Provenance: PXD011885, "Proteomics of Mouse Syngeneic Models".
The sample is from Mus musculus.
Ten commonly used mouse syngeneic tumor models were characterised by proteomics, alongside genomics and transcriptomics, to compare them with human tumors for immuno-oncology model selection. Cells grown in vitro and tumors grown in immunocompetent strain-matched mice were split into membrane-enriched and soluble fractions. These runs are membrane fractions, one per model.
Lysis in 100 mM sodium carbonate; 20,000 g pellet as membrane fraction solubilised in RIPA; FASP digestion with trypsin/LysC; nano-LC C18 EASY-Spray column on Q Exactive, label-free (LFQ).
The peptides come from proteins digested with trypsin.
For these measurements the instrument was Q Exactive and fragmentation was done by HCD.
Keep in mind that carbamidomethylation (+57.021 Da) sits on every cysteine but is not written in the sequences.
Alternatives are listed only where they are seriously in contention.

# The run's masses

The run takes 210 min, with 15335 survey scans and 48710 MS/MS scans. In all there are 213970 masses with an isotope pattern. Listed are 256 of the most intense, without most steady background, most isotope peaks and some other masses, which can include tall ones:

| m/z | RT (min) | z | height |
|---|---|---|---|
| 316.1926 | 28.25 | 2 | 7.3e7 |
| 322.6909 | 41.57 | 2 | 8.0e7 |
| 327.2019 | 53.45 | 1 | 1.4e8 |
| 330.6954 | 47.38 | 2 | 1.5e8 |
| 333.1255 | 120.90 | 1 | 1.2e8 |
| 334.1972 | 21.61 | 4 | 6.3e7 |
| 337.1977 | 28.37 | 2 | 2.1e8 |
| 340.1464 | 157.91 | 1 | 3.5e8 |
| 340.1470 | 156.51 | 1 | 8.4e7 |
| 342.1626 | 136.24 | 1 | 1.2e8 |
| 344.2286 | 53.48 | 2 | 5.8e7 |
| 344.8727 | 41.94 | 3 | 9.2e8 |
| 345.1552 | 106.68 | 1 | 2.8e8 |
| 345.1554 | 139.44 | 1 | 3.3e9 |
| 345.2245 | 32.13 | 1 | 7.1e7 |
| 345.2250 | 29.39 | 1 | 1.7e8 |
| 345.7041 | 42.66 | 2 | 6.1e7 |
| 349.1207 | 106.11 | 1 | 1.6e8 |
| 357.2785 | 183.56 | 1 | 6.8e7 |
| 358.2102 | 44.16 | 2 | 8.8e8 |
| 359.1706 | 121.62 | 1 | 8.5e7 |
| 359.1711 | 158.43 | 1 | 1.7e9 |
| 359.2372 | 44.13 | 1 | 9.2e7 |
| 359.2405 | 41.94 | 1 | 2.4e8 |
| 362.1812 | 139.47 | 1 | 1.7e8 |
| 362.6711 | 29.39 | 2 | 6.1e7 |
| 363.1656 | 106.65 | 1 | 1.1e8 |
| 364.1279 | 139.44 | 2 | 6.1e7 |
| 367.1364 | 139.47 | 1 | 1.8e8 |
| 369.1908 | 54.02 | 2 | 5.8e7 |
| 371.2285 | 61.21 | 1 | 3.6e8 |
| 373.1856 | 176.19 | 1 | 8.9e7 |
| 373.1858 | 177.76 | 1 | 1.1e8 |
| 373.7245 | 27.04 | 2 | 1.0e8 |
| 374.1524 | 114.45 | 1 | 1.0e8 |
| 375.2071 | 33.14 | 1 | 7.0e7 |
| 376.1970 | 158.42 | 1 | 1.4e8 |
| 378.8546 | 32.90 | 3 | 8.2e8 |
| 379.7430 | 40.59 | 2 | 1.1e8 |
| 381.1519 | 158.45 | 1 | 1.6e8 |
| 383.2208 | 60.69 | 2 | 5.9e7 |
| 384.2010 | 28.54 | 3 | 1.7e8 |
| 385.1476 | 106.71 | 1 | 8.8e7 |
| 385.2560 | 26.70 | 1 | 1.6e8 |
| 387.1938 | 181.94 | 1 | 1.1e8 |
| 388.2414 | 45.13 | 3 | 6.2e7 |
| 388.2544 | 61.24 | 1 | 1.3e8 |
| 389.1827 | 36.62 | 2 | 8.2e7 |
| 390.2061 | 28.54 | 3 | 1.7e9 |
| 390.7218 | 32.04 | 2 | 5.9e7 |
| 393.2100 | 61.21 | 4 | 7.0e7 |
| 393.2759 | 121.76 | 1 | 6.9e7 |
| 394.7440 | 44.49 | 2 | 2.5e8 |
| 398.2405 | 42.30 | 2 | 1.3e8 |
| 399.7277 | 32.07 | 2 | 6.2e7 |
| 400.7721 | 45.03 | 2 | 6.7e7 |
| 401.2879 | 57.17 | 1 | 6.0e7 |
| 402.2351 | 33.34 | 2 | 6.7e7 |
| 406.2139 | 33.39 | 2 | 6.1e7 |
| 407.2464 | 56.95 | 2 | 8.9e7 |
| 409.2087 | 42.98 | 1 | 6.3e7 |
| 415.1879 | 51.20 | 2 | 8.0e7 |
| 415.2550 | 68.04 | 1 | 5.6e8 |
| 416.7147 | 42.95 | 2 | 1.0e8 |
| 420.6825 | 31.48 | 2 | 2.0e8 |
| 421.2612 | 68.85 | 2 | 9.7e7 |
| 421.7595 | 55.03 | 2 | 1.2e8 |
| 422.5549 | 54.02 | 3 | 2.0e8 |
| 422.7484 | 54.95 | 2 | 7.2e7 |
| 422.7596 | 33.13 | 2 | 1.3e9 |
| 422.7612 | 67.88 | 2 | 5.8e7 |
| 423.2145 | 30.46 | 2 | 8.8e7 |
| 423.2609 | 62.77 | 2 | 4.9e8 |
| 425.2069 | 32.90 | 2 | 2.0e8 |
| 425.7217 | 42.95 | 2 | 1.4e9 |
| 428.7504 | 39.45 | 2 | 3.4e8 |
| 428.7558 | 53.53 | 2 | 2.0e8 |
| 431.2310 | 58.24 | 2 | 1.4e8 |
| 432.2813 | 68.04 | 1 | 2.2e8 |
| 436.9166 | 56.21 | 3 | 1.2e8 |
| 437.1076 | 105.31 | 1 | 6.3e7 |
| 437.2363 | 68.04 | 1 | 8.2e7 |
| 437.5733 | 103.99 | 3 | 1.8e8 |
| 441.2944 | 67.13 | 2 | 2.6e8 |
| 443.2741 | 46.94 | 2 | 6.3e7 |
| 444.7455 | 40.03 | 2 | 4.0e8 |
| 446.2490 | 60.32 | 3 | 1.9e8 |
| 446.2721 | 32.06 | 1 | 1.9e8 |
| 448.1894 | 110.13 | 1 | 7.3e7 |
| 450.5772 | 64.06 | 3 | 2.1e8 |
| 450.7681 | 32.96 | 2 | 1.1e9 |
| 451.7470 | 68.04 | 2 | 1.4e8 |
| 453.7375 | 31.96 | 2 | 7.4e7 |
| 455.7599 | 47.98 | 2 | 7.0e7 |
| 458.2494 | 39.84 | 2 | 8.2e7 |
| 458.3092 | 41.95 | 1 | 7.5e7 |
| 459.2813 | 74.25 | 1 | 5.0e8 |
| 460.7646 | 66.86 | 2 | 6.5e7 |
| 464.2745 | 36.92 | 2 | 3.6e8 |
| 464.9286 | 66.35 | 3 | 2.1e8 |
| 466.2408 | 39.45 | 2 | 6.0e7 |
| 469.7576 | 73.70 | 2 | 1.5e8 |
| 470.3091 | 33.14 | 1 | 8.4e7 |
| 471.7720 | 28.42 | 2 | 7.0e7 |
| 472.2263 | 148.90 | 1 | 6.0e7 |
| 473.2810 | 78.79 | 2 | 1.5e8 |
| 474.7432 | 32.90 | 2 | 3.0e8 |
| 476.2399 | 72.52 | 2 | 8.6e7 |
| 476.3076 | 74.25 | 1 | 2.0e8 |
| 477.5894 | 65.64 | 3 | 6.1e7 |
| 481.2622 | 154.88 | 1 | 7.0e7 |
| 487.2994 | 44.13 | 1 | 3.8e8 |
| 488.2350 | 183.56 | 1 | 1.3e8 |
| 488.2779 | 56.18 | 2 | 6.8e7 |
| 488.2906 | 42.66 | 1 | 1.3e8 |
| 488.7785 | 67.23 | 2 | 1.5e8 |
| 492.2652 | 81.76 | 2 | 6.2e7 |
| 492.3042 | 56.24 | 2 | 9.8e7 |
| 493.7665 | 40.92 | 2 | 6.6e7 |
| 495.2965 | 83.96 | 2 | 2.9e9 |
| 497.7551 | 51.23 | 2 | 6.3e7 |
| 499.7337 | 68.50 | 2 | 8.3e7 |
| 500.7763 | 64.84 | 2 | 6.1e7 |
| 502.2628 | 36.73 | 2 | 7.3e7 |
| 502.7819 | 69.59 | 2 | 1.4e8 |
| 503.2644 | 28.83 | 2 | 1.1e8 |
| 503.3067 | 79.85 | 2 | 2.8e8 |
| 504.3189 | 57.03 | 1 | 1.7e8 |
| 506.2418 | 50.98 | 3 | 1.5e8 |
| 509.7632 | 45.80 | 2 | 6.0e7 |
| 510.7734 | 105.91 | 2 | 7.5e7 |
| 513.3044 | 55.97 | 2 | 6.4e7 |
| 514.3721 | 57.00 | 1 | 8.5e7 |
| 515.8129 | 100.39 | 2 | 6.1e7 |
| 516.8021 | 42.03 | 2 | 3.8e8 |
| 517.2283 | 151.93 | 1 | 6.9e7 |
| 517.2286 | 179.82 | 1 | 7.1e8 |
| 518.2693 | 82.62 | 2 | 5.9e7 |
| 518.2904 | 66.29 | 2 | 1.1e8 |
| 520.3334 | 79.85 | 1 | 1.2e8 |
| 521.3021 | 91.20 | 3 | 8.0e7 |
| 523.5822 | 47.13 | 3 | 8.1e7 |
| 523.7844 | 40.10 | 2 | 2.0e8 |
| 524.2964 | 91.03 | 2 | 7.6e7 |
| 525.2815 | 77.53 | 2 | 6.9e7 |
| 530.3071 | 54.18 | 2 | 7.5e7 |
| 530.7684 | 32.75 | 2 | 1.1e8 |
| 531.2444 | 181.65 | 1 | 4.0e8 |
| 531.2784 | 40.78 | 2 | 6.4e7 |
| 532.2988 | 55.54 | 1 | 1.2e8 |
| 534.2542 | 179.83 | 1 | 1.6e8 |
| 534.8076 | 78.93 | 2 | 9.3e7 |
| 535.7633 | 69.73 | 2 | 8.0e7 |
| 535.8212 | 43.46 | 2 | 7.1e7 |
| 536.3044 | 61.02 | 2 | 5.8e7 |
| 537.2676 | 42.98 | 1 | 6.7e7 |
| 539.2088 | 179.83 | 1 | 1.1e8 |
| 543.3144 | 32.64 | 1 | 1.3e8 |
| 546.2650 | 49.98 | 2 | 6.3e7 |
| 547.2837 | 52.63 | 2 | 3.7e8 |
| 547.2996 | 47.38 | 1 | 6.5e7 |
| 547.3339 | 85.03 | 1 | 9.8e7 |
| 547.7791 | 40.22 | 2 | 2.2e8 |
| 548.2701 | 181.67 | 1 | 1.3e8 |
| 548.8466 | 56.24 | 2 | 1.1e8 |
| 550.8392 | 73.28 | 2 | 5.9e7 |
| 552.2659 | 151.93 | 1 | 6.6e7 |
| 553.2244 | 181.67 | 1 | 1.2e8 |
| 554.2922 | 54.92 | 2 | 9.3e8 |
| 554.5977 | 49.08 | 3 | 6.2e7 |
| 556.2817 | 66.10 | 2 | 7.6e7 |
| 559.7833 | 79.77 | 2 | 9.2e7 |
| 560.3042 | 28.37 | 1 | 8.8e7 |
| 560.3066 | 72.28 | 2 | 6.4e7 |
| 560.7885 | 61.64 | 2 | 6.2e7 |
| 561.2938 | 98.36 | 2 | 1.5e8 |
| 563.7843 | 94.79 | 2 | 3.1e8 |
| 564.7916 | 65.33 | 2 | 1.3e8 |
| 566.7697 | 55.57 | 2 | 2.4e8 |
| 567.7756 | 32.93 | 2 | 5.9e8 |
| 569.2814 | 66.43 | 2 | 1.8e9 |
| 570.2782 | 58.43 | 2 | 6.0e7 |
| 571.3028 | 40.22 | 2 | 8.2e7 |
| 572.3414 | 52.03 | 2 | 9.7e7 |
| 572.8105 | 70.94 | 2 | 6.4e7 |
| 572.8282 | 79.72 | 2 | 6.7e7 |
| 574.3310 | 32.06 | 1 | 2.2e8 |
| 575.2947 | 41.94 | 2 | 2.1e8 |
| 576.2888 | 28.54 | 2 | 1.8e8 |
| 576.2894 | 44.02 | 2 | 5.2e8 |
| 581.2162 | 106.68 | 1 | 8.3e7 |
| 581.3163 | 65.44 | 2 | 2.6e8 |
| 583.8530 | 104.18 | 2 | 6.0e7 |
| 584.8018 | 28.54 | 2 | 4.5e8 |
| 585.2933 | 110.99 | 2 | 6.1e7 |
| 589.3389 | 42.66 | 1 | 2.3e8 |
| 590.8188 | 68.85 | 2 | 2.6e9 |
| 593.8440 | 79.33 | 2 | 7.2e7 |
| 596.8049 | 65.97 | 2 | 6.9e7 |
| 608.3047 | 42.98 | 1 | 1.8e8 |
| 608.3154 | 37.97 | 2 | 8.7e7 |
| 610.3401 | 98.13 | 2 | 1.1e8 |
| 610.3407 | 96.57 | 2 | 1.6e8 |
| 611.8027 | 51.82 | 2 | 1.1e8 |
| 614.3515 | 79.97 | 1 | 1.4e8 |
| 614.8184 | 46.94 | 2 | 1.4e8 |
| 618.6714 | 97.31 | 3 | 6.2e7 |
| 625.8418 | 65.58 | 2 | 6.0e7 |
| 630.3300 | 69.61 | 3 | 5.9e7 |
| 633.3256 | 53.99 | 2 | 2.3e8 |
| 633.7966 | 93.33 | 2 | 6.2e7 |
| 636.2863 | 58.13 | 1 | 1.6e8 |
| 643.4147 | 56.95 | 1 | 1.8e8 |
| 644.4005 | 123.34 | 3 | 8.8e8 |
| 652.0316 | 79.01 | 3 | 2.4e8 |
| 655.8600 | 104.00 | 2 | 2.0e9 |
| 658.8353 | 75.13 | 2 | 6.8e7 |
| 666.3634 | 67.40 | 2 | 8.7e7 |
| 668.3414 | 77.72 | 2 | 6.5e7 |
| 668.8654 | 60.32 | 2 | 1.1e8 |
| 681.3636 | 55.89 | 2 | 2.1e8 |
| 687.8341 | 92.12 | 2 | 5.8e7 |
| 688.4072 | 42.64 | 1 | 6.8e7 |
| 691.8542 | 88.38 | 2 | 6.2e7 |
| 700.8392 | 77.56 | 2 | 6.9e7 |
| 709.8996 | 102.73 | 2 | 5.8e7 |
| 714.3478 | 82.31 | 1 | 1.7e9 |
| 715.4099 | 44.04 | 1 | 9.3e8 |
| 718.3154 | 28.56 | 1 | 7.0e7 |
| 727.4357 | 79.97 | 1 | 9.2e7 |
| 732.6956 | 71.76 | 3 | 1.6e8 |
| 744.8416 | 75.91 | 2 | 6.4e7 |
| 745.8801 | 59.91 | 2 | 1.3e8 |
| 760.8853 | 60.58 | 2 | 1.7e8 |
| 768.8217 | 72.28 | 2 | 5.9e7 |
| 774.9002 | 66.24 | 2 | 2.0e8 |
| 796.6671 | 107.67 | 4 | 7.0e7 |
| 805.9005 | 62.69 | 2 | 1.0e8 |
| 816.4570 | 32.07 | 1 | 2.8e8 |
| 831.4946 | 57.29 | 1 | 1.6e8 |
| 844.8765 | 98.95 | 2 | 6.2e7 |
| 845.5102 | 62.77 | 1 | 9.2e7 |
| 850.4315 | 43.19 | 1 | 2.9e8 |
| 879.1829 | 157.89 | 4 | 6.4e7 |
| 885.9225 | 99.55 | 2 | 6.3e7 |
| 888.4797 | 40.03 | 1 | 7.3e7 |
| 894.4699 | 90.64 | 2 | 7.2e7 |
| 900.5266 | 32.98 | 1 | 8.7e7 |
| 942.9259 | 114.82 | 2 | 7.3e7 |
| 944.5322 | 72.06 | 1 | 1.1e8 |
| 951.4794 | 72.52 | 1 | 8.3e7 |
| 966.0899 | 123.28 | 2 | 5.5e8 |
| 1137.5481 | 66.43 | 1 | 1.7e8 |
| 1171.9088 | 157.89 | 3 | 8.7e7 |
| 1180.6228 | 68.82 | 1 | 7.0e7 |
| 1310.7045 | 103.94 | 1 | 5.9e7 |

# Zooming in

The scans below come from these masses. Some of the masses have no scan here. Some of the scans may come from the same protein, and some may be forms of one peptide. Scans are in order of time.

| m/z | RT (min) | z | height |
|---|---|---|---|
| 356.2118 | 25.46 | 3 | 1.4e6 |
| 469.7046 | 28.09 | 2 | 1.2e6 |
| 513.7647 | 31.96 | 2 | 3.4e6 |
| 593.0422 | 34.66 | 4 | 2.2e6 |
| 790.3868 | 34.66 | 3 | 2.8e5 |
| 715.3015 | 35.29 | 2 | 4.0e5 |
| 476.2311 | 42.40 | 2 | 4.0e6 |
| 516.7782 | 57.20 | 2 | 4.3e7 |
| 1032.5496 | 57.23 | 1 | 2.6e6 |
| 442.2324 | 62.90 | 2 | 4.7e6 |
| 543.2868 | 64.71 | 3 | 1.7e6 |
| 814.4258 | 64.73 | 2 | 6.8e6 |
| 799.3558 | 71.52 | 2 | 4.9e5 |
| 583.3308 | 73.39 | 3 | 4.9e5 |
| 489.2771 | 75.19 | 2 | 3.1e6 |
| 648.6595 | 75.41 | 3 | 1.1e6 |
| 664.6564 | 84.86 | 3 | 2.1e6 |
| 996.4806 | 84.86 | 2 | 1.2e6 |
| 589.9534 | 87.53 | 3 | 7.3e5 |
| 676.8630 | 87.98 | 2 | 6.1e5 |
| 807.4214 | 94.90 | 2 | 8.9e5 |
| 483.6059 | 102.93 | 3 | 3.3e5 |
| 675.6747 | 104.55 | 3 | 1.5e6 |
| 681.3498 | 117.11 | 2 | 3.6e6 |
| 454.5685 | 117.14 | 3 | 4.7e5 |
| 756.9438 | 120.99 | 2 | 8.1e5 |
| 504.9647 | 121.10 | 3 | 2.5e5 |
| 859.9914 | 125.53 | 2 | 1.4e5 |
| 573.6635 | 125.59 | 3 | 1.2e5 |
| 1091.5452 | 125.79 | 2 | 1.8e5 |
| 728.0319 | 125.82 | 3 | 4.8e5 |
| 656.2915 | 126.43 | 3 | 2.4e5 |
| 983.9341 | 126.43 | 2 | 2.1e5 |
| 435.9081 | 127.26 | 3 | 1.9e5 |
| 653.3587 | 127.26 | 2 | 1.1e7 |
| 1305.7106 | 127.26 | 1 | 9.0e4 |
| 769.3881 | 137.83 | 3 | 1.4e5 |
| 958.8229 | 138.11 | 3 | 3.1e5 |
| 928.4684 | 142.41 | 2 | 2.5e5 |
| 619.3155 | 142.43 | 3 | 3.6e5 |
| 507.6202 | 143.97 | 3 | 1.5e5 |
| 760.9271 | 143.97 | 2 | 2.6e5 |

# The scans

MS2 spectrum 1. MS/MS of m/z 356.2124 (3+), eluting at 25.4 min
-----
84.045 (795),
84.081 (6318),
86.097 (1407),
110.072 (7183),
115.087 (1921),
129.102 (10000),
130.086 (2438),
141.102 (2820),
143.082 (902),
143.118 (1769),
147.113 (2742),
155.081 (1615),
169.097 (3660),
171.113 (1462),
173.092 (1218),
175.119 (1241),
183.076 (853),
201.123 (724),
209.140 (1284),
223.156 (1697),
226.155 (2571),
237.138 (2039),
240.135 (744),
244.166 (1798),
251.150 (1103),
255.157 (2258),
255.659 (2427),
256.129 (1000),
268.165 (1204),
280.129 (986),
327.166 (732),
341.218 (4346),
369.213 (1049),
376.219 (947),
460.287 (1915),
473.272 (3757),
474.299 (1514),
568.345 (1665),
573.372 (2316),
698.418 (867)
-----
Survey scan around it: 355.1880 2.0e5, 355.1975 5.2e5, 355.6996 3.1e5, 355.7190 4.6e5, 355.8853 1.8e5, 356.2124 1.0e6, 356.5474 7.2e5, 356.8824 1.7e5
Match: PAVTPKPSAAK, probability 0.85
What each peak is:
84.081 K-NH3 immonium
129.102 y1-H2O
130.086 y1-NH3
141.102 a2
147.113 y1
169.097 b2
201.123 y2-NH3
237.138 y5^2
256.129 internal PSA
268.165 b3
327.166 internal PSAA
341.218 a4
369.213 b4
376.219 y4
473.272 y5
698.418 y7

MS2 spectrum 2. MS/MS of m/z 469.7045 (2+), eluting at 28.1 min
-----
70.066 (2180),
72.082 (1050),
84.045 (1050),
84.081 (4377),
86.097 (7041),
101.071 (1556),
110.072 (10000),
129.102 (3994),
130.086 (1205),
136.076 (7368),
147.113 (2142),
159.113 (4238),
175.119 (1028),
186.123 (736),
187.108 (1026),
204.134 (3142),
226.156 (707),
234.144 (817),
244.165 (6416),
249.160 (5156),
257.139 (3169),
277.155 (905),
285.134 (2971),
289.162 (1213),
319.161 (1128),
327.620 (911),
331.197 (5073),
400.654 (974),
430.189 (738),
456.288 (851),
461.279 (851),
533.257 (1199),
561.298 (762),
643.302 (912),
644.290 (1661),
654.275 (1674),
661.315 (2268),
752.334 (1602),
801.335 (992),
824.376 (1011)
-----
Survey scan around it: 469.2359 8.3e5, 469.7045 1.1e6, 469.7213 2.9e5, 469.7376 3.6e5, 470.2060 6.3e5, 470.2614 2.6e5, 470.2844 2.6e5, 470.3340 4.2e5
Match: HFYGDDGK, probability 0.99
What each peak is:
84.081 K-NH3 immonium
110.072 H immonium
129.102 y1-H2O
130.086 y1-NH3
136.076 Y immonium
147.113 y1
186.123 y2-H2O
187.108 y2-NH3
204.134 y2
257.139 a2
285.134 b2
319.161 y3
430.189 b3-H2O
654.275 y6
801.335 y7
Looks chimeric with: LYQSDPSK/2 at m/z 469.24, with y2 234.144, b2 277.155, y3 331.197, y5 533.257, y6 661.315, y7 824.376

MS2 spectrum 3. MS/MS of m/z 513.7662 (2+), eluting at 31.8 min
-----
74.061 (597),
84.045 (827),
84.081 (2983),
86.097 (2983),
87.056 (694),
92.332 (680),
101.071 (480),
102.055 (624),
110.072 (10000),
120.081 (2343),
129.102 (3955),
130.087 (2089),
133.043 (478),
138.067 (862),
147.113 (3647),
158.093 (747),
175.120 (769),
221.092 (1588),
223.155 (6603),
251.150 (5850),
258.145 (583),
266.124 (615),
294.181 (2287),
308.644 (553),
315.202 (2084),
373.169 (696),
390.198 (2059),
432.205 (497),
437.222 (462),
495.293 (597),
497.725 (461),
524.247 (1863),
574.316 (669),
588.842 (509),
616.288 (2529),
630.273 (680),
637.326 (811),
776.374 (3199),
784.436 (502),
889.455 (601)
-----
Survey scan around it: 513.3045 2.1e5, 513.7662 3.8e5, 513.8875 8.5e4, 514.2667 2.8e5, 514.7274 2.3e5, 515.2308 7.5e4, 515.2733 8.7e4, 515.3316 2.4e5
Match: HLSDAINEK, probability 0.95
What each peak is:
84.045 E-H2O immonium
84.081 K-NH3 immonium
86.097 L/I immonium
87.056 N immonium
102.055 E immonium
110.072 H immonium
129.102 y1-H2O
130.087 y1-NH3
147.113 y1
223.155 a2
251.150 b2
258.145 y2-H2O
373.169 y3-NH3
390.198 y3
432.205 b8-NH3^2
524.247 b5
574.316 y5
637.326 b6
776.374 y7
889.455 y8

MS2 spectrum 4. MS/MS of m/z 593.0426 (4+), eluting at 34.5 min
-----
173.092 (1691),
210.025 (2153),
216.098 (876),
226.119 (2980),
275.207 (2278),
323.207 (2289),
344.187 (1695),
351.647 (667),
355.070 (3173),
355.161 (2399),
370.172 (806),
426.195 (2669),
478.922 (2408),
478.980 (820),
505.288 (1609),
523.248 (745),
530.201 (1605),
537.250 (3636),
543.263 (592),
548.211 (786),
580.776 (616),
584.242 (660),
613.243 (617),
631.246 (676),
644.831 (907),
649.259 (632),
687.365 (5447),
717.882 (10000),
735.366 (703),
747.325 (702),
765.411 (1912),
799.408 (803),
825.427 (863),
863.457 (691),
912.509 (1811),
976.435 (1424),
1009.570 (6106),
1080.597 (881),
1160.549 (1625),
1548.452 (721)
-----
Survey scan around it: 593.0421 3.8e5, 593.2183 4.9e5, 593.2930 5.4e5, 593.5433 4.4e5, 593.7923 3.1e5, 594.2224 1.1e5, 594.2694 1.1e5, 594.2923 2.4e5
Match: ATSGACTASQPQEAPPKPAEDKK, probability 0.90
What each peak is:
173.092 b2
216.098 internal SQ
226.119 internal QP
275.207 y2
323.207 internal PPK
344.187 y6^2
355.161 internal PQE
370.172 b5-H2O
426.195 internal PQEA
478.922 y13^3
505.288 y9^2
523.248 internal PQEAP
530.201 b6-H2O
548.211 b6
631.246 b7-H2O
649.259 b7
687.365 y6
717.882 y13^2
825.427 y15^2
912.509 y8
1009.570 y9
1080.597 y10

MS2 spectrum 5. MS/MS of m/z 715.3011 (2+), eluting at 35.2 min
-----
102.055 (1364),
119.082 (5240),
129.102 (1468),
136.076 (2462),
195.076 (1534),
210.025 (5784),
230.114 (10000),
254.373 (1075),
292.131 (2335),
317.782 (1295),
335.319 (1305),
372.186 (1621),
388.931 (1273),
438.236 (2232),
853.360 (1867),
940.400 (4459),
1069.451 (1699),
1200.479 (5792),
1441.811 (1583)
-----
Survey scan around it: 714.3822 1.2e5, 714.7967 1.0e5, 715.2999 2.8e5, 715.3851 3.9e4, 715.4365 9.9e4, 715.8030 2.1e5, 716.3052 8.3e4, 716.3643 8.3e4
Match: TQMESASNSEMSK, probability 0.90
What each peak is:
102.055 E immonium
129.102 y1-H2O
230.114 b2
853.360 y8
940.400 y9
1069.451 y10
1200.479 y11

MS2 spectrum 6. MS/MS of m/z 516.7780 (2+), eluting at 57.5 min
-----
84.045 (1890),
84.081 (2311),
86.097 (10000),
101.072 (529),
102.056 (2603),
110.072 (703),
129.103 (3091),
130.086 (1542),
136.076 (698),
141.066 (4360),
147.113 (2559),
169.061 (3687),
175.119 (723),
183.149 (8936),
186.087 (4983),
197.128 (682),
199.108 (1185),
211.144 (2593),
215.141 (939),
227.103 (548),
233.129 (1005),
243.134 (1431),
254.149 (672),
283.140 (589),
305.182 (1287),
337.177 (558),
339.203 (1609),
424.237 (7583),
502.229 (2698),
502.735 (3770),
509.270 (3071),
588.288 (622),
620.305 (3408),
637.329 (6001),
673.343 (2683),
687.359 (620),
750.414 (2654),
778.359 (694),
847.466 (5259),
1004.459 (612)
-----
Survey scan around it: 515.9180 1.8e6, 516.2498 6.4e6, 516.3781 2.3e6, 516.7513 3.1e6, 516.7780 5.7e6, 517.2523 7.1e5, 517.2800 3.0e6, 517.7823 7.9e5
Match: ANPIQGFSAK, probability 0.99
What each peak is:
84.045 Q-NH3 immonium
84.081 K-NH3 immonium
86.097 L/I immonium
101.072 Q immonium
129.103 y1-H2O
130.086 y1-NH3
147.113 y1
169.061 b2-NH3
183.149 internal PI-CO
186.087 b2
211.144 internal PI
283.140 b3
305.182 y3
339.203 internal PIQ
424.237 y8^2
509.270 y5
620.305 y6-NH3
637.329 y6
750.414 y7
847.466 y8

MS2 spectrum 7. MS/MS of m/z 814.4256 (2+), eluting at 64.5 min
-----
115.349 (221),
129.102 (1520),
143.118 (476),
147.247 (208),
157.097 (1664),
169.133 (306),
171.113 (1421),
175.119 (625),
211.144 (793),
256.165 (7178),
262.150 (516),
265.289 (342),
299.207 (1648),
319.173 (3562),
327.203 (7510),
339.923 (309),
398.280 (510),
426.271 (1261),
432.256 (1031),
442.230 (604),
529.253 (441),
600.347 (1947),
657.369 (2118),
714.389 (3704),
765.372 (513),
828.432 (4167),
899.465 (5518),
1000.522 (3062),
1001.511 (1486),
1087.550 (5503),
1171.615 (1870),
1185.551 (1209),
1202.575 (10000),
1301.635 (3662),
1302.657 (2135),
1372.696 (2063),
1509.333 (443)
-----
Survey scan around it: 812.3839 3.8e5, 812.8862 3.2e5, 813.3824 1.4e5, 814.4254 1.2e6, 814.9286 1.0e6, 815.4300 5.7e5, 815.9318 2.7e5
Match: GVVAVDSTANGGPALGSR, probability 0.99
What each peak is:
129.102 a2
143.118 internal VA-CO
157.097 b2
171.113 internal VA
175.119 y1
256.165 b3
262.150 y2
299.207 a4
319.173 y3
327.203 b4
426.271 b5
432.256 y4
600.347 y6
657.369 y7
714.389 y8
828.432 y9
899.465 y10
1000.522 y11
1087.550 y12
1185.551 y13-NH3
1202.575 y13
1301.635 y14

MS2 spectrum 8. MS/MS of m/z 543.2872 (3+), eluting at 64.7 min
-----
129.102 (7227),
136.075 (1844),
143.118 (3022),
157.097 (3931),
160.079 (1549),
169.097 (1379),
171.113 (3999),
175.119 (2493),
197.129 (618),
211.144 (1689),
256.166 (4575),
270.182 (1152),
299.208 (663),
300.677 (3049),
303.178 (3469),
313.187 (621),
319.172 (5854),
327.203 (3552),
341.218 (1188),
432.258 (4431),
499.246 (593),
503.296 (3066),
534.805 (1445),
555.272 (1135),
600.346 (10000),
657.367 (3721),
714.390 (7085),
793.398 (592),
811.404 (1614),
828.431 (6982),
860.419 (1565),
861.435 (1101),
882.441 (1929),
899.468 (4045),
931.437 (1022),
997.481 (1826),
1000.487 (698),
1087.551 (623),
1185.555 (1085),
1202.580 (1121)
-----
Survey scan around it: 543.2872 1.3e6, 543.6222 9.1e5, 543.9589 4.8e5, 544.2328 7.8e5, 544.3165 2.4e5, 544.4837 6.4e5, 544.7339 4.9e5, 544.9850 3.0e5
Same neutral mass as scan 7, in a different charge state and at about the same time. The peaks in common include scan 7's y4, y6, y7, y8, y9, y10, y12 and y13.
Match: GVVAVDSTANGGPALGSR, probability 0.99
What each peak is:
129.102 a2
143.118 internal VA-CO
157.097 b2
169.097 internal PA
171.113 internal VA
175.119 y1
256.166 b3
270.182 internal VVA
299.208 a4
300.677 y6^2
319.172 y3
327.203 b4
432.258 y4
503.296 y5
600.346 y6
657.367 y7
714.390 y8
811.404 y9-NH3
828.431 y9
882.441 y10-NH3
899.468 y10
1087.551 y12
1185.555 y13-NH3
1202.580 y13

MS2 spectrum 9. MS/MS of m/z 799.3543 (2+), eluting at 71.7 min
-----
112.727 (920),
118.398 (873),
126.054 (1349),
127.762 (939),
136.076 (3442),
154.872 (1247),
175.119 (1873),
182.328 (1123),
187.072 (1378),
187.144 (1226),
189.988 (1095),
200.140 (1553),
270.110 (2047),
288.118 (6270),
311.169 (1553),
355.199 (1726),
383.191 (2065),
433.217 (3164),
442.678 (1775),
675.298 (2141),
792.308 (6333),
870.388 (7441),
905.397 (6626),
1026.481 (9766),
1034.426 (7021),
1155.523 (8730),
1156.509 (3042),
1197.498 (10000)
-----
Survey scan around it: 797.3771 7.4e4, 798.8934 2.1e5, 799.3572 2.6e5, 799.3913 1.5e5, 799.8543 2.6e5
Match: ADTLYELDEDGNSR, probability 0.99
What each peak is:
136.076 Y immonium
175.119 y1
187.072 b2
270.110 b3-H2O
288.118 b3
383.191 b4-H2O
433.217 y4
675.298 b6-H2O
792.308 y7
905.397 y8
1034.426 y9
1197.498 y10

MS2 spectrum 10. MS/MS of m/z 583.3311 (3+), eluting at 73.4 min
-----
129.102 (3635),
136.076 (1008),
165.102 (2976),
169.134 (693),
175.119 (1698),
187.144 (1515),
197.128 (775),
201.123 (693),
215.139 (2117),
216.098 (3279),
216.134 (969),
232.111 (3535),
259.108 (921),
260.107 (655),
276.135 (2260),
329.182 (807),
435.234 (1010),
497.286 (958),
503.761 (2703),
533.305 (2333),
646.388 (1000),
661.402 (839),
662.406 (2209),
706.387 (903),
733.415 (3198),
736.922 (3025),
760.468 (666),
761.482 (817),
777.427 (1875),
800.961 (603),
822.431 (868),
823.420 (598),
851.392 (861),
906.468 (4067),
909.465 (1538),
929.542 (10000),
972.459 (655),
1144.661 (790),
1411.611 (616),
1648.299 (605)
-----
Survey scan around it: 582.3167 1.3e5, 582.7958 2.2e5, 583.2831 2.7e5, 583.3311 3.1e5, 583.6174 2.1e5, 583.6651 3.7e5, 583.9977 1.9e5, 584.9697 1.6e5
Match: FQSQISKPVSLSASLR, probability 0.99
What each peak is:
175.119 y1
259.108 b2-NH3
276.135 b2
329.182 internal SQI
533.305 y5
646.388 y6
733.415 y7
736.922 y14^2
800.961 y15^2
929.542 y9
1144.661 y11

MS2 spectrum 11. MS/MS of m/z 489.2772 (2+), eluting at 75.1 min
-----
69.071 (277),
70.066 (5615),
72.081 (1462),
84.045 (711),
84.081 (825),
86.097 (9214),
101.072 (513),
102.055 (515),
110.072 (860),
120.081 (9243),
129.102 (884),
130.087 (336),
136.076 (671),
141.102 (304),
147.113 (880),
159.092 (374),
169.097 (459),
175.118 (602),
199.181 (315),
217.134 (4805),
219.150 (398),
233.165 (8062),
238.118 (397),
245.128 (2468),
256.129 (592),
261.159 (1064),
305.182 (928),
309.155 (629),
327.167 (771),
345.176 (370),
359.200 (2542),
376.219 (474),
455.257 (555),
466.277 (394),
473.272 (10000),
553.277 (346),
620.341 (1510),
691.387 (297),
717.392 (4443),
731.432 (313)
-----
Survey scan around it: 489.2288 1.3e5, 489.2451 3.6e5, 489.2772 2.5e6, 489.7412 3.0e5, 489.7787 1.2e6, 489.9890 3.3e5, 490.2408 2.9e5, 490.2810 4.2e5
Match: FIPFPASAK, probability 0.99
What each peak is:
70.066 P immonium
84.081 K-NH3 immonium
86.097 L/I immonium
120.081 F immonium
129.102 y1-H2O
130.087 y1-NH3
141.102 internal PA-CO
147.113 y1
169.097 internal PA
217.134 internal PF-CO
233.165 a2
238.118 internal PAS-H2O
245.128 internal PF
256.129 internal PAS
261.159 b2
305.182 y3
327.167 internal PASA
359.200 y7^2
376.219 y4
455.257 y5-H2O
473.272 y5
620.341 y6
717.392 y7

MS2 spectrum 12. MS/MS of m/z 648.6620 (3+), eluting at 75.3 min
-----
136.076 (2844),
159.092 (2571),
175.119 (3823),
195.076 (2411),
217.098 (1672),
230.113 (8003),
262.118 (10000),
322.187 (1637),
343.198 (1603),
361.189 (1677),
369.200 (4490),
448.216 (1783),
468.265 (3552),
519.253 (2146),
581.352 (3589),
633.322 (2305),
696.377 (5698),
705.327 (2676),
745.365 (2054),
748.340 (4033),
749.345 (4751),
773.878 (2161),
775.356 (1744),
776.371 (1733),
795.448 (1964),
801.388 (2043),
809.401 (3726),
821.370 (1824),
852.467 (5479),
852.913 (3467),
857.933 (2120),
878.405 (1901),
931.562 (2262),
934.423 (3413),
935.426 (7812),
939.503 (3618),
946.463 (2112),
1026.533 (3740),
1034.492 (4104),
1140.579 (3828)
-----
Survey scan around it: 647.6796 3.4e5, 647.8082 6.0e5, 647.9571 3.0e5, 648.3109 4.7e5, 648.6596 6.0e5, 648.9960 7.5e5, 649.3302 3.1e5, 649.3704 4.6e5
Match: TQLTCSLNSSGVDIVGHR, probability 0.99
What each peak is:
175.119 y1
230.113 b2
343.198 b3
369.200 y3
468.265 y4
581.352 y5
696.377 y6
795.448 y7
801.388 y15^2
852.467 y8
857.933 y16^2
939.503 y9
1026.533 y10
1140.579 y11

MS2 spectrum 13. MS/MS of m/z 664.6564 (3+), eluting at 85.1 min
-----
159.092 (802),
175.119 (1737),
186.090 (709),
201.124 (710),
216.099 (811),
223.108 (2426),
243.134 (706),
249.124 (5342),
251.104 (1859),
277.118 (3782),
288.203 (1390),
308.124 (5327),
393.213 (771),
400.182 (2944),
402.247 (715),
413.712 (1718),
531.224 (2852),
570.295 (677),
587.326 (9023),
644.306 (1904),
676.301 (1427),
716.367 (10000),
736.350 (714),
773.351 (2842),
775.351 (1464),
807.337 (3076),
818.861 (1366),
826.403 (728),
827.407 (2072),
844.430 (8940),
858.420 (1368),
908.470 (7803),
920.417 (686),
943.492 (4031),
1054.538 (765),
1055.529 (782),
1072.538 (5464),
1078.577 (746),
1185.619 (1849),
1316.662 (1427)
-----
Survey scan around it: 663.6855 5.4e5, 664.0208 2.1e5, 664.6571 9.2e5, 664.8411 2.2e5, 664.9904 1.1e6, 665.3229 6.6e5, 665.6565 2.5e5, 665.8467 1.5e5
Match: FEPSSQMIEVQEGQNLR, probability 0.99
What each peak is:
175.119 y1
216.099 internal SQ
243.134 internal IE
249.124 a2
277.118 b2
288.203 y2
400.182 internal PSSQ
402.247 y3
413.712 y7-H2O^2
531.224 internal PSSQM
570.295 y5-NH3
587.326 y5
644.306 internal PSSQMI
676.301 b6
716.367 y6
807.337 b7
827.407 y7-NH3
844.430 y7
858.420 y15^2
920.417 b8
943.492 y8
1054.538 y9-H2O
1072.538 y9
1185.619 y10
1316.662 y11

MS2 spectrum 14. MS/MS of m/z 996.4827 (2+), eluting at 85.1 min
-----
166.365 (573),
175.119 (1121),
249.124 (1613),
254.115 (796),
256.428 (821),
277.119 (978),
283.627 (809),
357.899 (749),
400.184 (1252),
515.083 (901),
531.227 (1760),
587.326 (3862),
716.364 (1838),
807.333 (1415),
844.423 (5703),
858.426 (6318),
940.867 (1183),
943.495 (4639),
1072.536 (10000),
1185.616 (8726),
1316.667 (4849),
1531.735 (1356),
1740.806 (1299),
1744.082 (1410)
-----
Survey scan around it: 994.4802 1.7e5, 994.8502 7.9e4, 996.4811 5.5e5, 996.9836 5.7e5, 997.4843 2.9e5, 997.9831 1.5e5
Same neutral mass as scan 13, at another charge and at about the same time. The peaks in common include scan 13's y5, y6, y7, y8, y9, y10, y11 and y15^2.
Match: FEPSSQMIEVQEGQNLR, probability 0.99
What each peak is:
175.119 y1
249.124 a2
277.119 b2
400.184 internal PSSQ
587.326 y5
716.364 y6
807.333 b7
844.423 y7
858.426 y15^2
943.495 y8
1072.536 y9
1185.616 y10
1316.667 y11
1531.735 y13

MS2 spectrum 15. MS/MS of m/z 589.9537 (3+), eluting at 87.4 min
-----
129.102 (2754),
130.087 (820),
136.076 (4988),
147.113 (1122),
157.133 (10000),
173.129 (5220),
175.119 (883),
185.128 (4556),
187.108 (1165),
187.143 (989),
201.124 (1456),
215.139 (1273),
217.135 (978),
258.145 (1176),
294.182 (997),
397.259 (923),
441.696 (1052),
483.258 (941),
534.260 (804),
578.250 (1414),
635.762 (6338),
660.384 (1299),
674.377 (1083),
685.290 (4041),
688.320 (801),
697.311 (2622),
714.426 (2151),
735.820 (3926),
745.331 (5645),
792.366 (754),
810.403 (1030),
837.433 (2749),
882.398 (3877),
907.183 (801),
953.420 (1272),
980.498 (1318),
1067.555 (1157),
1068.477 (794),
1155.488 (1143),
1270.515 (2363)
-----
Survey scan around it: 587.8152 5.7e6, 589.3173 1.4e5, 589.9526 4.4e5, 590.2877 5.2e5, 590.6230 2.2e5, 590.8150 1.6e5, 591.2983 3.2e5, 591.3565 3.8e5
Match: ALLTVDSDAHGSFCFK, probability 0.99
What each peak is:
129.102 y1-H2O
130.087 y1-NH3
147.113 y1
157.133 a2
173.129 internal TV-CO
185.128 b2
187.143 internal LT-CO
201.124 internal TV
215.139 internal LT
294.182 y2
441.696 y7^2
578.250 y10^2
635.762 y11^2
685.290 y12^2
688.320 y5
735.820 y13^2
745.331 y6
792.366 y14^2
882.398 y7
953.420 y8
1068.477 y9
1155.488 y10
1270.515 y11

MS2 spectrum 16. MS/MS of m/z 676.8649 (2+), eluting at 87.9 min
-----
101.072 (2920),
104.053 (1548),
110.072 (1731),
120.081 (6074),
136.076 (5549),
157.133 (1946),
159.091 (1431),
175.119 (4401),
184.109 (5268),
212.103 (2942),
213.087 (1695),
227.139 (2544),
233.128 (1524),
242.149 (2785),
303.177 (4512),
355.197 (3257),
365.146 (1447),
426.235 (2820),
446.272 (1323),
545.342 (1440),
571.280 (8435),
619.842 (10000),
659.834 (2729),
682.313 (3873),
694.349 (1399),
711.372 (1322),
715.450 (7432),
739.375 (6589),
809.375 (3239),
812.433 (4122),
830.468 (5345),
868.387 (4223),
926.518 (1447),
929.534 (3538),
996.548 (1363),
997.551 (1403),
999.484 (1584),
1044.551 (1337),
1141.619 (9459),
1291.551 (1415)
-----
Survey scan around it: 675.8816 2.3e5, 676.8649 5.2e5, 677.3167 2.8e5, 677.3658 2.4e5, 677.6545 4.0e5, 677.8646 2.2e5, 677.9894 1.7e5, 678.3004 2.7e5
Match: NPPDVDGLVGTIR, probability 0.99
What each peak is:
175.119 y1
184.109 a2
212.103 b2
446.272 y4
545.342 y5
619.842 y12^2
715.450 y7
830.468 y8
929.534 y9
1044.551 y10
1141.619 y11
Looks chimeric with: REGIDPAPYYWYTDQR/3 at m/z 677.32, with y2 303.177, b5 571.280, y5 682.313, b7 739.375, b9 999.484

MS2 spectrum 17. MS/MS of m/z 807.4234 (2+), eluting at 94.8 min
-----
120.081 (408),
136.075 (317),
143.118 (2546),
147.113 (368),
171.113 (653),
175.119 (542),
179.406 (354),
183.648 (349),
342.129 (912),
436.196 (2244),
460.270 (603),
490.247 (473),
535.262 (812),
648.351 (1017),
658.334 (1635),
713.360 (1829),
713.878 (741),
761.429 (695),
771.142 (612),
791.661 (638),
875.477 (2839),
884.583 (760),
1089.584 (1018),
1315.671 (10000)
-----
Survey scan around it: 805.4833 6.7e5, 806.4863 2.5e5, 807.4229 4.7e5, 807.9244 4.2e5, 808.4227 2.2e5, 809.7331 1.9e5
Match: GLQPEDVNLLVTCR, probability 0.99
What each peak is:
143.118 a2
171.113 b2
175.119 y1
342.129 internal PED
436.196 y3
535.262 y4
648.351 y5
658.334 y11^2
713.360 y12-H2O^2
761.429 y6
875.477 y7
1089.584 y9
1315.671 y11

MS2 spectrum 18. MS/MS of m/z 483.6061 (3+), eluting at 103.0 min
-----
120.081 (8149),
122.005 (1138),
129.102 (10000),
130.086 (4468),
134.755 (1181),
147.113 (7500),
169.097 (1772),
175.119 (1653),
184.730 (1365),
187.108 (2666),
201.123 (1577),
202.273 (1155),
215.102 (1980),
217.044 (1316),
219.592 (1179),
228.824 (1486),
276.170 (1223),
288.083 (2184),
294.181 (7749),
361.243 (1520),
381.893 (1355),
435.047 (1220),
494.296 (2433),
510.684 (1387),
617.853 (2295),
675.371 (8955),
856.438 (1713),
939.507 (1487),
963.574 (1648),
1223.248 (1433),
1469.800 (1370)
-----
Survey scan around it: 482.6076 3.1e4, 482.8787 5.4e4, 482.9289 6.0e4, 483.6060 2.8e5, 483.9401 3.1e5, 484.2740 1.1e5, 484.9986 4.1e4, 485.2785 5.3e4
Match: VDDGVKEIVSIFK, probability 0.99
What each peak is:
120.081 F immonium
129.102 y1-H2O
130.086 y1-NH3
147.113 y1
187.108 a2
201.123 internal SI
215.102 b2
276.170 y2-H2O
288.083 internal DDG
294.181 y2
494.296 y4
617.853 y11^2
675.371 y12^2
856.438 b8
963.574 y8

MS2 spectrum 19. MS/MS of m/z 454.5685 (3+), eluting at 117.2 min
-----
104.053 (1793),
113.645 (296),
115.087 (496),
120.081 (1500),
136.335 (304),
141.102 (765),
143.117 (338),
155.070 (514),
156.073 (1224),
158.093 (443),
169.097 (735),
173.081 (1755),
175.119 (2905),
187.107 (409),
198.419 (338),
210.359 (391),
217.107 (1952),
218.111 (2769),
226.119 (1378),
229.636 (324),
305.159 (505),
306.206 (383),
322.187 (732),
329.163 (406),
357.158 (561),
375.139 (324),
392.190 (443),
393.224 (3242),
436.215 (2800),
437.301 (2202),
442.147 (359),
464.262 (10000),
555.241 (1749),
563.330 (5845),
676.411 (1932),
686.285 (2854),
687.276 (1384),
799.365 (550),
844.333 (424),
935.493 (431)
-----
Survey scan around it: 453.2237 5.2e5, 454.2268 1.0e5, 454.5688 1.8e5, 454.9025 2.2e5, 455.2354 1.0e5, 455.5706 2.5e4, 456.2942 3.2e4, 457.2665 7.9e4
Match: VDDPAGMLVAAFR, probability 0.99
What each peak is:
104.053 M immonium
120.081 F immonium
141.102 internal PA-CO
158.093 y1-NH3
169.097 internal PA
175.119 y1
187.107 a2
226.119 internal PAG
305.159 y2-NH3
322.187 y2
357.158 internal PAGM
393.224 y3
464.262 y4
555.241 b6
563.330 y5
676.411 y6
686.285 b7
799.365 b8

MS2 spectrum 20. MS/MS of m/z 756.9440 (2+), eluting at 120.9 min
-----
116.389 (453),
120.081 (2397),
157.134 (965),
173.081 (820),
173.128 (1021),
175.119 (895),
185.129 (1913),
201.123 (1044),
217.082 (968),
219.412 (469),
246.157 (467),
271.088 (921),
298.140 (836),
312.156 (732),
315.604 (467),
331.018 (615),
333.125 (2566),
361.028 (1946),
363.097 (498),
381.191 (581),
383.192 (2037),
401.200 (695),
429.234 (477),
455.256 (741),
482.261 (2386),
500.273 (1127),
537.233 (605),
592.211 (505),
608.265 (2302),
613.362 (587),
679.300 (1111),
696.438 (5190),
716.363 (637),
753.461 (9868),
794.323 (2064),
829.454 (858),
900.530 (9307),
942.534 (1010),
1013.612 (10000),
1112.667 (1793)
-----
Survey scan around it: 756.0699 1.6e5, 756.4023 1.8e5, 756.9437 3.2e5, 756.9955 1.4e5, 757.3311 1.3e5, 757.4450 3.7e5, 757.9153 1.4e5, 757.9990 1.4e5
Match: ALDTVLFGPPLLTR, probability 0.99
What each peak is:
120.081 F immonium
157.134 a2
173.128 internal TV-CO
175.119 y1
185.129 b2
201.123 internal TV
217.082 internal DT
383.192 b4-H2O
401.200 b4
429.234 internal LDTV
482.261 b5-H2O
500.273 b5
613.362 b6
696.438 y6
753.461 y7
900.530 y8
1013.612 y9
1112.667 y10

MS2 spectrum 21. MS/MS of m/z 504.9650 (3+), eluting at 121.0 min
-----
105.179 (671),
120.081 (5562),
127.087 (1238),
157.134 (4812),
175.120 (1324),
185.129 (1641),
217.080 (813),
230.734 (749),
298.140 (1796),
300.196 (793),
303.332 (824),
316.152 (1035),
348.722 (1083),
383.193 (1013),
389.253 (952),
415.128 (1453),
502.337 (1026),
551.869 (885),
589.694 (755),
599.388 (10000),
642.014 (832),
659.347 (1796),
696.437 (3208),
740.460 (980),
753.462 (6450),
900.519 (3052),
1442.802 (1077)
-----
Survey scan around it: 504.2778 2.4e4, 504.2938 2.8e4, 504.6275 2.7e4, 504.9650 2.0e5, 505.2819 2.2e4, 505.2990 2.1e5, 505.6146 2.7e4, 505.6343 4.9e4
The same neutral mass as scan 20, in a different charge state and at about the same time. Recurring here: that scan's b2, y1, y6, y7 and y8.
Match: ALDTVLFGPPLLTR, probability 0.99
What each peak is:
120.081 F immonium
157.134 a2
175.120 y1
185.129 b2
217.080 internal DT
298.140 internal DTV-H2O
300.196 y5^2
316.152 internal DTV
348.722 y6^2
383.193 b4-H2O
389.253 y3
502.337 y4
599.388 y5
696.437 y6
753.462 y7
900.519 y8

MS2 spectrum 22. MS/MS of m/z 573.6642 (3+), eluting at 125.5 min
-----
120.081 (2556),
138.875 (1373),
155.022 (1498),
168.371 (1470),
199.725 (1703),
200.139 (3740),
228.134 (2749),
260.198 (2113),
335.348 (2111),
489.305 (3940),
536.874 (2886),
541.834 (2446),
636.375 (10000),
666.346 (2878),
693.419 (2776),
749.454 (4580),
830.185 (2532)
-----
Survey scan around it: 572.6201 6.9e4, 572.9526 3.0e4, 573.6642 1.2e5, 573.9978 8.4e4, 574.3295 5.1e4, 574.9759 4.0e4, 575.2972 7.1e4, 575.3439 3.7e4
Match: NLLNVESSLLFTQIK, probability 0.90
What each peak is:
120.081 F immonium
200.139 a2
228.134 b2
260.198 y2
489.305 y4
636.375 y5
666.346 b6-NH3
749.454 y6

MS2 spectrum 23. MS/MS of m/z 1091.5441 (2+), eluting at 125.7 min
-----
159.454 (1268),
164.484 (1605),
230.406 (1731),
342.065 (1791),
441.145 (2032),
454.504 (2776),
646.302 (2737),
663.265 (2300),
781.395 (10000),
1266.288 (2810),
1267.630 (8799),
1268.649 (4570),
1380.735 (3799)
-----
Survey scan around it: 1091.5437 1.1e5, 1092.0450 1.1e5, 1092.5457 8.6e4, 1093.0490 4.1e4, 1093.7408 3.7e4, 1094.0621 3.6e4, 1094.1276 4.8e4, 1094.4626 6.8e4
Match: ELMGEEILGASLSAPLTCYK, probability 0.60
What each peak is:
781.395 y6
1267.630 y12
1380.735 y13

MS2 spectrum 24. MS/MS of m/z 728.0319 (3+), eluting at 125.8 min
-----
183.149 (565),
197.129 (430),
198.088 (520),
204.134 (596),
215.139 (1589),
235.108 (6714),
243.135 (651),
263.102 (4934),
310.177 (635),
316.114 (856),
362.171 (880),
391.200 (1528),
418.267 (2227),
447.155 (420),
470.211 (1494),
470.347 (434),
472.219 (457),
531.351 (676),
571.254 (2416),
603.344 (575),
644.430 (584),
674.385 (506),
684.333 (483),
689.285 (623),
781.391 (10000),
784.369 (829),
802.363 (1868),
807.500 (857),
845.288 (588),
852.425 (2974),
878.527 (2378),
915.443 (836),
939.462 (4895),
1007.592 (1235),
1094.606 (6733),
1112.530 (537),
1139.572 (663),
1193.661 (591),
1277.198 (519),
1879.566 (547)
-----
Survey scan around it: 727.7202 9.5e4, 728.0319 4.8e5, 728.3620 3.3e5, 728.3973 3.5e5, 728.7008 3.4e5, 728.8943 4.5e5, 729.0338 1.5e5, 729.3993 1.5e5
Match: ELMGEEILGASLSAPLTCYK, probability 0.99
What each peak is:
215.139 a2
243.135 b2
310.177 y2
316.114 internal GEE
391.200 y6^2
447.155 internal MGEE
470.211 y3
571.254 y4
684.333 y5
689.285 b6
781.391 y6
784.369 b7-H2O
802.363 b7
852.425 y7
915.443 b8
939.462 y8
1112.530 b11-H2O
1139.572 y10

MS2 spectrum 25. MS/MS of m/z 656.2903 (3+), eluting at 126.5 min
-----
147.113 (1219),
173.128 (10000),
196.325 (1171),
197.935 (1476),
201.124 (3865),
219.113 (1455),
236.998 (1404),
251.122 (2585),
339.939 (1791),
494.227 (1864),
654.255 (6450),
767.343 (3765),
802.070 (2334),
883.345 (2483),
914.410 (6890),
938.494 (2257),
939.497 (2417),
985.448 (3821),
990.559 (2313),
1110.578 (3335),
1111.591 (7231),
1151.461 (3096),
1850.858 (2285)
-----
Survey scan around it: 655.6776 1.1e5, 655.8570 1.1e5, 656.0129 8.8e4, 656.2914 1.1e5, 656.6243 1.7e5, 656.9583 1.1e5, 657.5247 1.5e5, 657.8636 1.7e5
Match: FSDQEFEVAFLCSMEK, probability 0.90
What each peak is:
147.113 y1
494.227 y4
654.255 y5
767.343 y6
883.345 b7
914.410 y7
985.448 y8

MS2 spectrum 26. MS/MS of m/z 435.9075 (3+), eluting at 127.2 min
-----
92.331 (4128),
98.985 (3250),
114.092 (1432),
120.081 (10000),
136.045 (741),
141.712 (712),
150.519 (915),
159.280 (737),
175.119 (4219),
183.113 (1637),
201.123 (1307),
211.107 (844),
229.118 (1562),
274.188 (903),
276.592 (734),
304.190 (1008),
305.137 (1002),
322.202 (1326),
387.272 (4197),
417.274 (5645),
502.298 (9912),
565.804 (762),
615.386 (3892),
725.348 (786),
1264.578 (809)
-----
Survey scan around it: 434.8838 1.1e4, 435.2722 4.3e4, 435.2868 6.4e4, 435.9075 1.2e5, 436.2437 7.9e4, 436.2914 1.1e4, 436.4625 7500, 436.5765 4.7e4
Match: EVLDSFLDLVR, probability 0.99
What each peak is:
120.081 F immonium
175.119 y1
201.123 a2
211.107 b2-H2O
229.118 b2
274.188 y2
387.272 y3
502.298 y4
615.386 y5

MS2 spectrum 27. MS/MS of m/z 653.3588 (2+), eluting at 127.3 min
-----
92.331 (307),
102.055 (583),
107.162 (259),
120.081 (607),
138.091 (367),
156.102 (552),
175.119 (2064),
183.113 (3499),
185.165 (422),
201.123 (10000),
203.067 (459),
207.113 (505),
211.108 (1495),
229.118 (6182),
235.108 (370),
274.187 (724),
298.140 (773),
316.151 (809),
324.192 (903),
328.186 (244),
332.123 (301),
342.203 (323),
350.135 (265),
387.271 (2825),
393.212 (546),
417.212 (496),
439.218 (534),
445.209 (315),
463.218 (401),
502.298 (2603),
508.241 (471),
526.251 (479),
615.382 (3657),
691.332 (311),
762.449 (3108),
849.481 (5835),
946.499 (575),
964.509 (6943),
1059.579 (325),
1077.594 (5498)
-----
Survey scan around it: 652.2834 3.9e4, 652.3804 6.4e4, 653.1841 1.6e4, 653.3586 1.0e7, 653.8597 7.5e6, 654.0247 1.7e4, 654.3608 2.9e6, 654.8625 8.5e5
The same neutral mass as scan 26, in a different charge state and at about the same time. Recurring here: that scan's b2, y1, y2, y3, y4 and y5.
Match: EVLDSFLDLVR, probability 0.99
What each peak is:
102.055 a1
120.081 F immonium
175.119 y1
201.123 a2
203.067 internal DS
207.113 internal SF-CO
211.108 b2-H2O
229.118 b2
235.108 internal SF
274.187 y2
298.140 internal LDS-H2O
316.151 internal LDS
324.192 b3-H2O
328.186 internal VLD
332.123 internal DSF-H2O
342.203 b3
350.135 internal DSF
387.271 y3
439.218 b4-H2O
463.218 internal LDSF
502.298 y4
526.251 b5-H2O
615.382 y5
691.332 b6
762.449 y6
849.481 y7
946.499 y8-H2O
964.509 y8
1059.579 y9-H2O
1077.594 y9

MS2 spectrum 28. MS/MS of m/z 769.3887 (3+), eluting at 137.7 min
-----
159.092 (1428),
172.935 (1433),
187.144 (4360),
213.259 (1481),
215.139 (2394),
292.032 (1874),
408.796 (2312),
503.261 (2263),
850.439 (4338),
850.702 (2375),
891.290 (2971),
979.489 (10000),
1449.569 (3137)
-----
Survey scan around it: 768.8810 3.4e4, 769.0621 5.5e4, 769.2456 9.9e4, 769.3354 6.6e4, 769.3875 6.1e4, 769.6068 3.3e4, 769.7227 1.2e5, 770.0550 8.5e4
Match: TLEQSQWLNQVESFIAEQR, probability 0.60
What each peak is:
159.092 W immonium
187.144 a2
215.139 b2
503.261 y4
850.439 y7
979.489 y8

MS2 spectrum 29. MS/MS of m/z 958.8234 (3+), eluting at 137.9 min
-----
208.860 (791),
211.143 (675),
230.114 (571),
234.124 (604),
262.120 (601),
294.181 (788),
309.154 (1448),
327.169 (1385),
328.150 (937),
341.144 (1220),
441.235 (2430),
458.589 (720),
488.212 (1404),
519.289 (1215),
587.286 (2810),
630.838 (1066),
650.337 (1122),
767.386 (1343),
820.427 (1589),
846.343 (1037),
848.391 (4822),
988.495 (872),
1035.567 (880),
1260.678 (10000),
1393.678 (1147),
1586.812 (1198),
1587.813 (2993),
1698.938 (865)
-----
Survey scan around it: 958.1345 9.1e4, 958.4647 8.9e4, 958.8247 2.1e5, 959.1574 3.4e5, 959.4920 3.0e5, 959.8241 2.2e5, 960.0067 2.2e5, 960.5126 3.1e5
Match: NFPDQFVPITEPTQPETIAVMSWVK, probability 0.90
What each peak is:
211.143 internal PI
230.114 internal TQ
234.124 a2
262.120 b2
328.150 internal TEP
341.144 internal PDQ
441.235 internal PITE
488.212 internal FPDQ
519.289 y4
587.286 internal PDQFV
630.838 y11^2
650.337 y5
820.427 y7
848.391 b7
1260.678 y11
1586.812 y14

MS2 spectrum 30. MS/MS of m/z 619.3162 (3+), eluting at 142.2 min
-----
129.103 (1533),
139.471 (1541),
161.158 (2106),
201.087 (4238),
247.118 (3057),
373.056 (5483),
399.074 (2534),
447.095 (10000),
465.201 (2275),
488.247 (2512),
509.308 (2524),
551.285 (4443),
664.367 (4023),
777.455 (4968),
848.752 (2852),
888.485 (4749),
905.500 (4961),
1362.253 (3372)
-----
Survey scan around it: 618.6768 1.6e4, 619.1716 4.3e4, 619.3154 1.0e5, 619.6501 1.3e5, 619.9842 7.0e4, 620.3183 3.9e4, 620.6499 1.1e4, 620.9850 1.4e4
Match: AESMFTNAVQILEQFK, probability 0.90
What each peak is:
129.103 y1-H2O
201.087 b2
551.285 y4
664.367 y5
777.455 y6
888.485 y7-NH3
905.500 y7

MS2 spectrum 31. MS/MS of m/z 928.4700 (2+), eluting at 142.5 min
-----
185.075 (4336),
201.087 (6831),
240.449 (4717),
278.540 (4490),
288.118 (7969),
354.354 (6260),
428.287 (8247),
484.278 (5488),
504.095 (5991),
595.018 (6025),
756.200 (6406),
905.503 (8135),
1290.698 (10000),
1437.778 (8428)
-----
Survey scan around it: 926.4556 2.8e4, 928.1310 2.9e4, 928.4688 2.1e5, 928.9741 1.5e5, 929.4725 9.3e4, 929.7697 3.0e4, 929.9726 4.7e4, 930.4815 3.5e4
Match: AESMFTNAVQILEQFK, probability 0.90
What each peak is:
201.087 b2
288.118 b3
484.278 internal QILE
905.503 y7
1290.698 y11
1437.778 y12

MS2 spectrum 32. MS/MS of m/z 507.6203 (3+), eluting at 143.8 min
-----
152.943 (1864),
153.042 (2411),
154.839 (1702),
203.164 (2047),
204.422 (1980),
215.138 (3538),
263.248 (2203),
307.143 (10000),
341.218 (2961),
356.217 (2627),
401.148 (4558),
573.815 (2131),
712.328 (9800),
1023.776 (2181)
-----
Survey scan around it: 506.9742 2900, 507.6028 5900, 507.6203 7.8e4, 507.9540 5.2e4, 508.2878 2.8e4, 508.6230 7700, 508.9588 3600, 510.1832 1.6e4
Match: ELLLNLIEYLCK, probability 0.90
What each peak is:
215.138 a2
307.143 y2
341.218 internal LLN
356.217 b3
712.328 y5

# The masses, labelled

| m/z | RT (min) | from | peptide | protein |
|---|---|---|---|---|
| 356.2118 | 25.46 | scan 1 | PAVTPKPSAAK | - |
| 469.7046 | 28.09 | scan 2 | HFYGDDGK | Pign |
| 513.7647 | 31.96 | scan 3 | HLSDAINEK | Afg3l2 |
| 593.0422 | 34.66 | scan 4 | ATSGACTASQPQEAPPKPAEDKK | Clptm1 |
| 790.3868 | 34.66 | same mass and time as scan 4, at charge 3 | ATSGACTASQPQEAPPKPAEDKK | Clptm1 |
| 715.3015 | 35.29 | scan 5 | TQMESASNSEMSK | Cenpc |
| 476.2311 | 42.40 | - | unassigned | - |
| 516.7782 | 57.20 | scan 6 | ANPIQGFSAK | Cox4i1 |
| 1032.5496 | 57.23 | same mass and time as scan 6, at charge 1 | ANPIQGFSAK | Cox4i1 |
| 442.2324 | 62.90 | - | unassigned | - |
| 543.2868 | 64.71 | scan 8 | GVVAVDSTANGGPALGSR | Slc1a5 |
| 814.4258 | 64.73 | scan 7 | GVVAVDSTANGGPALGSR | Slc1a5 |
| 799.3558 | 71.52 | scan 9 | ADTLYELDEDGNSR | Pign |
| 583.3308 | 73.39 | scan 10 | FQSQISKPVSLSASLR | B4galnt3 |
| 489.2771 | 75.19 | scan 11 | FIPFPASAK | Tapbp |
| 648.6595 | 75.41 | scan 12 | TQLTCSLNSSGVDIVGHR | Bsg |
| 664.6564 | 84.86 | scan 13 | FEPSSQMIEVQEGQNLR | Nomo1 |
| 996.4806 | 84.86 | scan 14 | FEPSSQMIEVQEGQNLR | Nomo1 |
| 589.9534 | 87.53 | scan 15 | ALLTVDSDAHGSFCFK | Nomo1 |
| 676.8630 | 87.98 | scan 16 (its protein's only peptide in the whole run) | NPPDVDGLVGTIR | Mpzl2 (rests on one peptide) |
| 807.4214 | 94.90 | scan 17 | GLQPEDVNLLVTCR | Slc5a3 |
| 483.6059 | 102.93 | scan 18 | VDDGVKEIVSIFK | Pign |
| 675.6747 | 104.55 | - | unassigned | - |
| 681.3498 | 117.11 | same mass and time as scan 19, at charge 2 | VDDPAGMLVAAFR | a variant or close relative of Tapbp |
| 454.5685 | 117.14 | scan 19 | VDDPAGMLVAAFR | a variant or close relative of Tapbp |
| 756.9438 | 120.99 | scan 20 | ALDTVLFGPPLLTR | Stim1 |
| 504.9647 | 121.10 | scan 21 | ALDTVLFGPPLLTR | Stim1 |
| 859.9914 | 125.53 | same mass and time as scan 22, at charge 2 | NLLNVESSLLFTQIK | Cenpc |
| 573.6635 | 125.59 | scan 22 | NLLNVESSLLFTQIK | Cenpc |
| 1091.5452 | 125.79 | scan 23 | ELMGEEILGASLSAPLTCYK (uncertain) | Lars1, if the peptide is right |
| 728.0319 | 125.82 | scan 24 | ELMGEEILGASLSAPLTCYK | Lars1 |
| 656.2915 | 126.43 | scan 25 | FSDQEFEVAFLCSMEK | Alg11 |
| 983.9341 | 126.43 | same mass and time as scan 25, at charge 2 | FSDQEFEVAFLCSMEK | Alg11 |
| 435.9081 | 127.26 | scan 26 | EVLDSFLDLVR | Slc1a5 |
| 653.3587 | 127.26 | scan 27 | EVLDSFLDLVR | Slc1a5 |
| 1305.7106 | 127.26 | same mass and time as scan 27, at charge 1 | EVLDSFLDLVR | Slc1a5 |
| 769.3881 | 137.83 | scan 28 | TLEQSQWLNQVESFIAEQR (uncertain) | B4galnt3, if the peptide is right |
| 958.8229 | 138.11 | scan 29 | NFPDQFVPITEPTQPETIAVMSWVK | Cpd |
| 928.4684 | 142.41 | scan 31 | AESMFTNAVQILEQFK | Pign |
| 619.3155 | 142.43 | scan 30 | AESMFTNAVQILEQFK | Pign |
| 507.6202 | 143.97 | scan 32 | ELLLNLIEYLCK | Cpd |
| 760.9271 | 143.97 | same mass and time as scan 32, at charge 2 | ELLLNLIEYLCK | Cpd |

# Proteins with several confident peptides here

- Scans 2, 9, 18, 30 and 31: 4 peptides of GPI ethanolamine phosphate transferase 1 (Pign, Q9R1S3). These scans cover residues 56-69, 234-254 and 357-372 of its 931 residues.
- Scans 5 and 22: 2 peptides of Centromere protein C (Cenpc, P49452). These scans cover residues 628-640 and 891-905 of its 906 residues.
- Scans 7, 8, 26 and 27: 2 peptides of Amino acid transporter (Slc1a5, Q3UFR4). These scans cover residues 12-29 and 182-192 of its 555 residues.
- Scans 11 and 19: 2 peptides of Tapasin (Tapbp, Q9R233) or of its close relatives.
- Scans 13, 14 and 15: 2 peptides of BOS complex subunit NOMO1 (Nomo1, Q6GQT9). These scans cover residues 433-448 and 927-943 of its 1214 residues.
- Scans 29 and 32: 2 peptides of Carboxypeptidase D (Cpd, O89001). These scans cover residues 571-582 and 635-659 of its 1377 residues.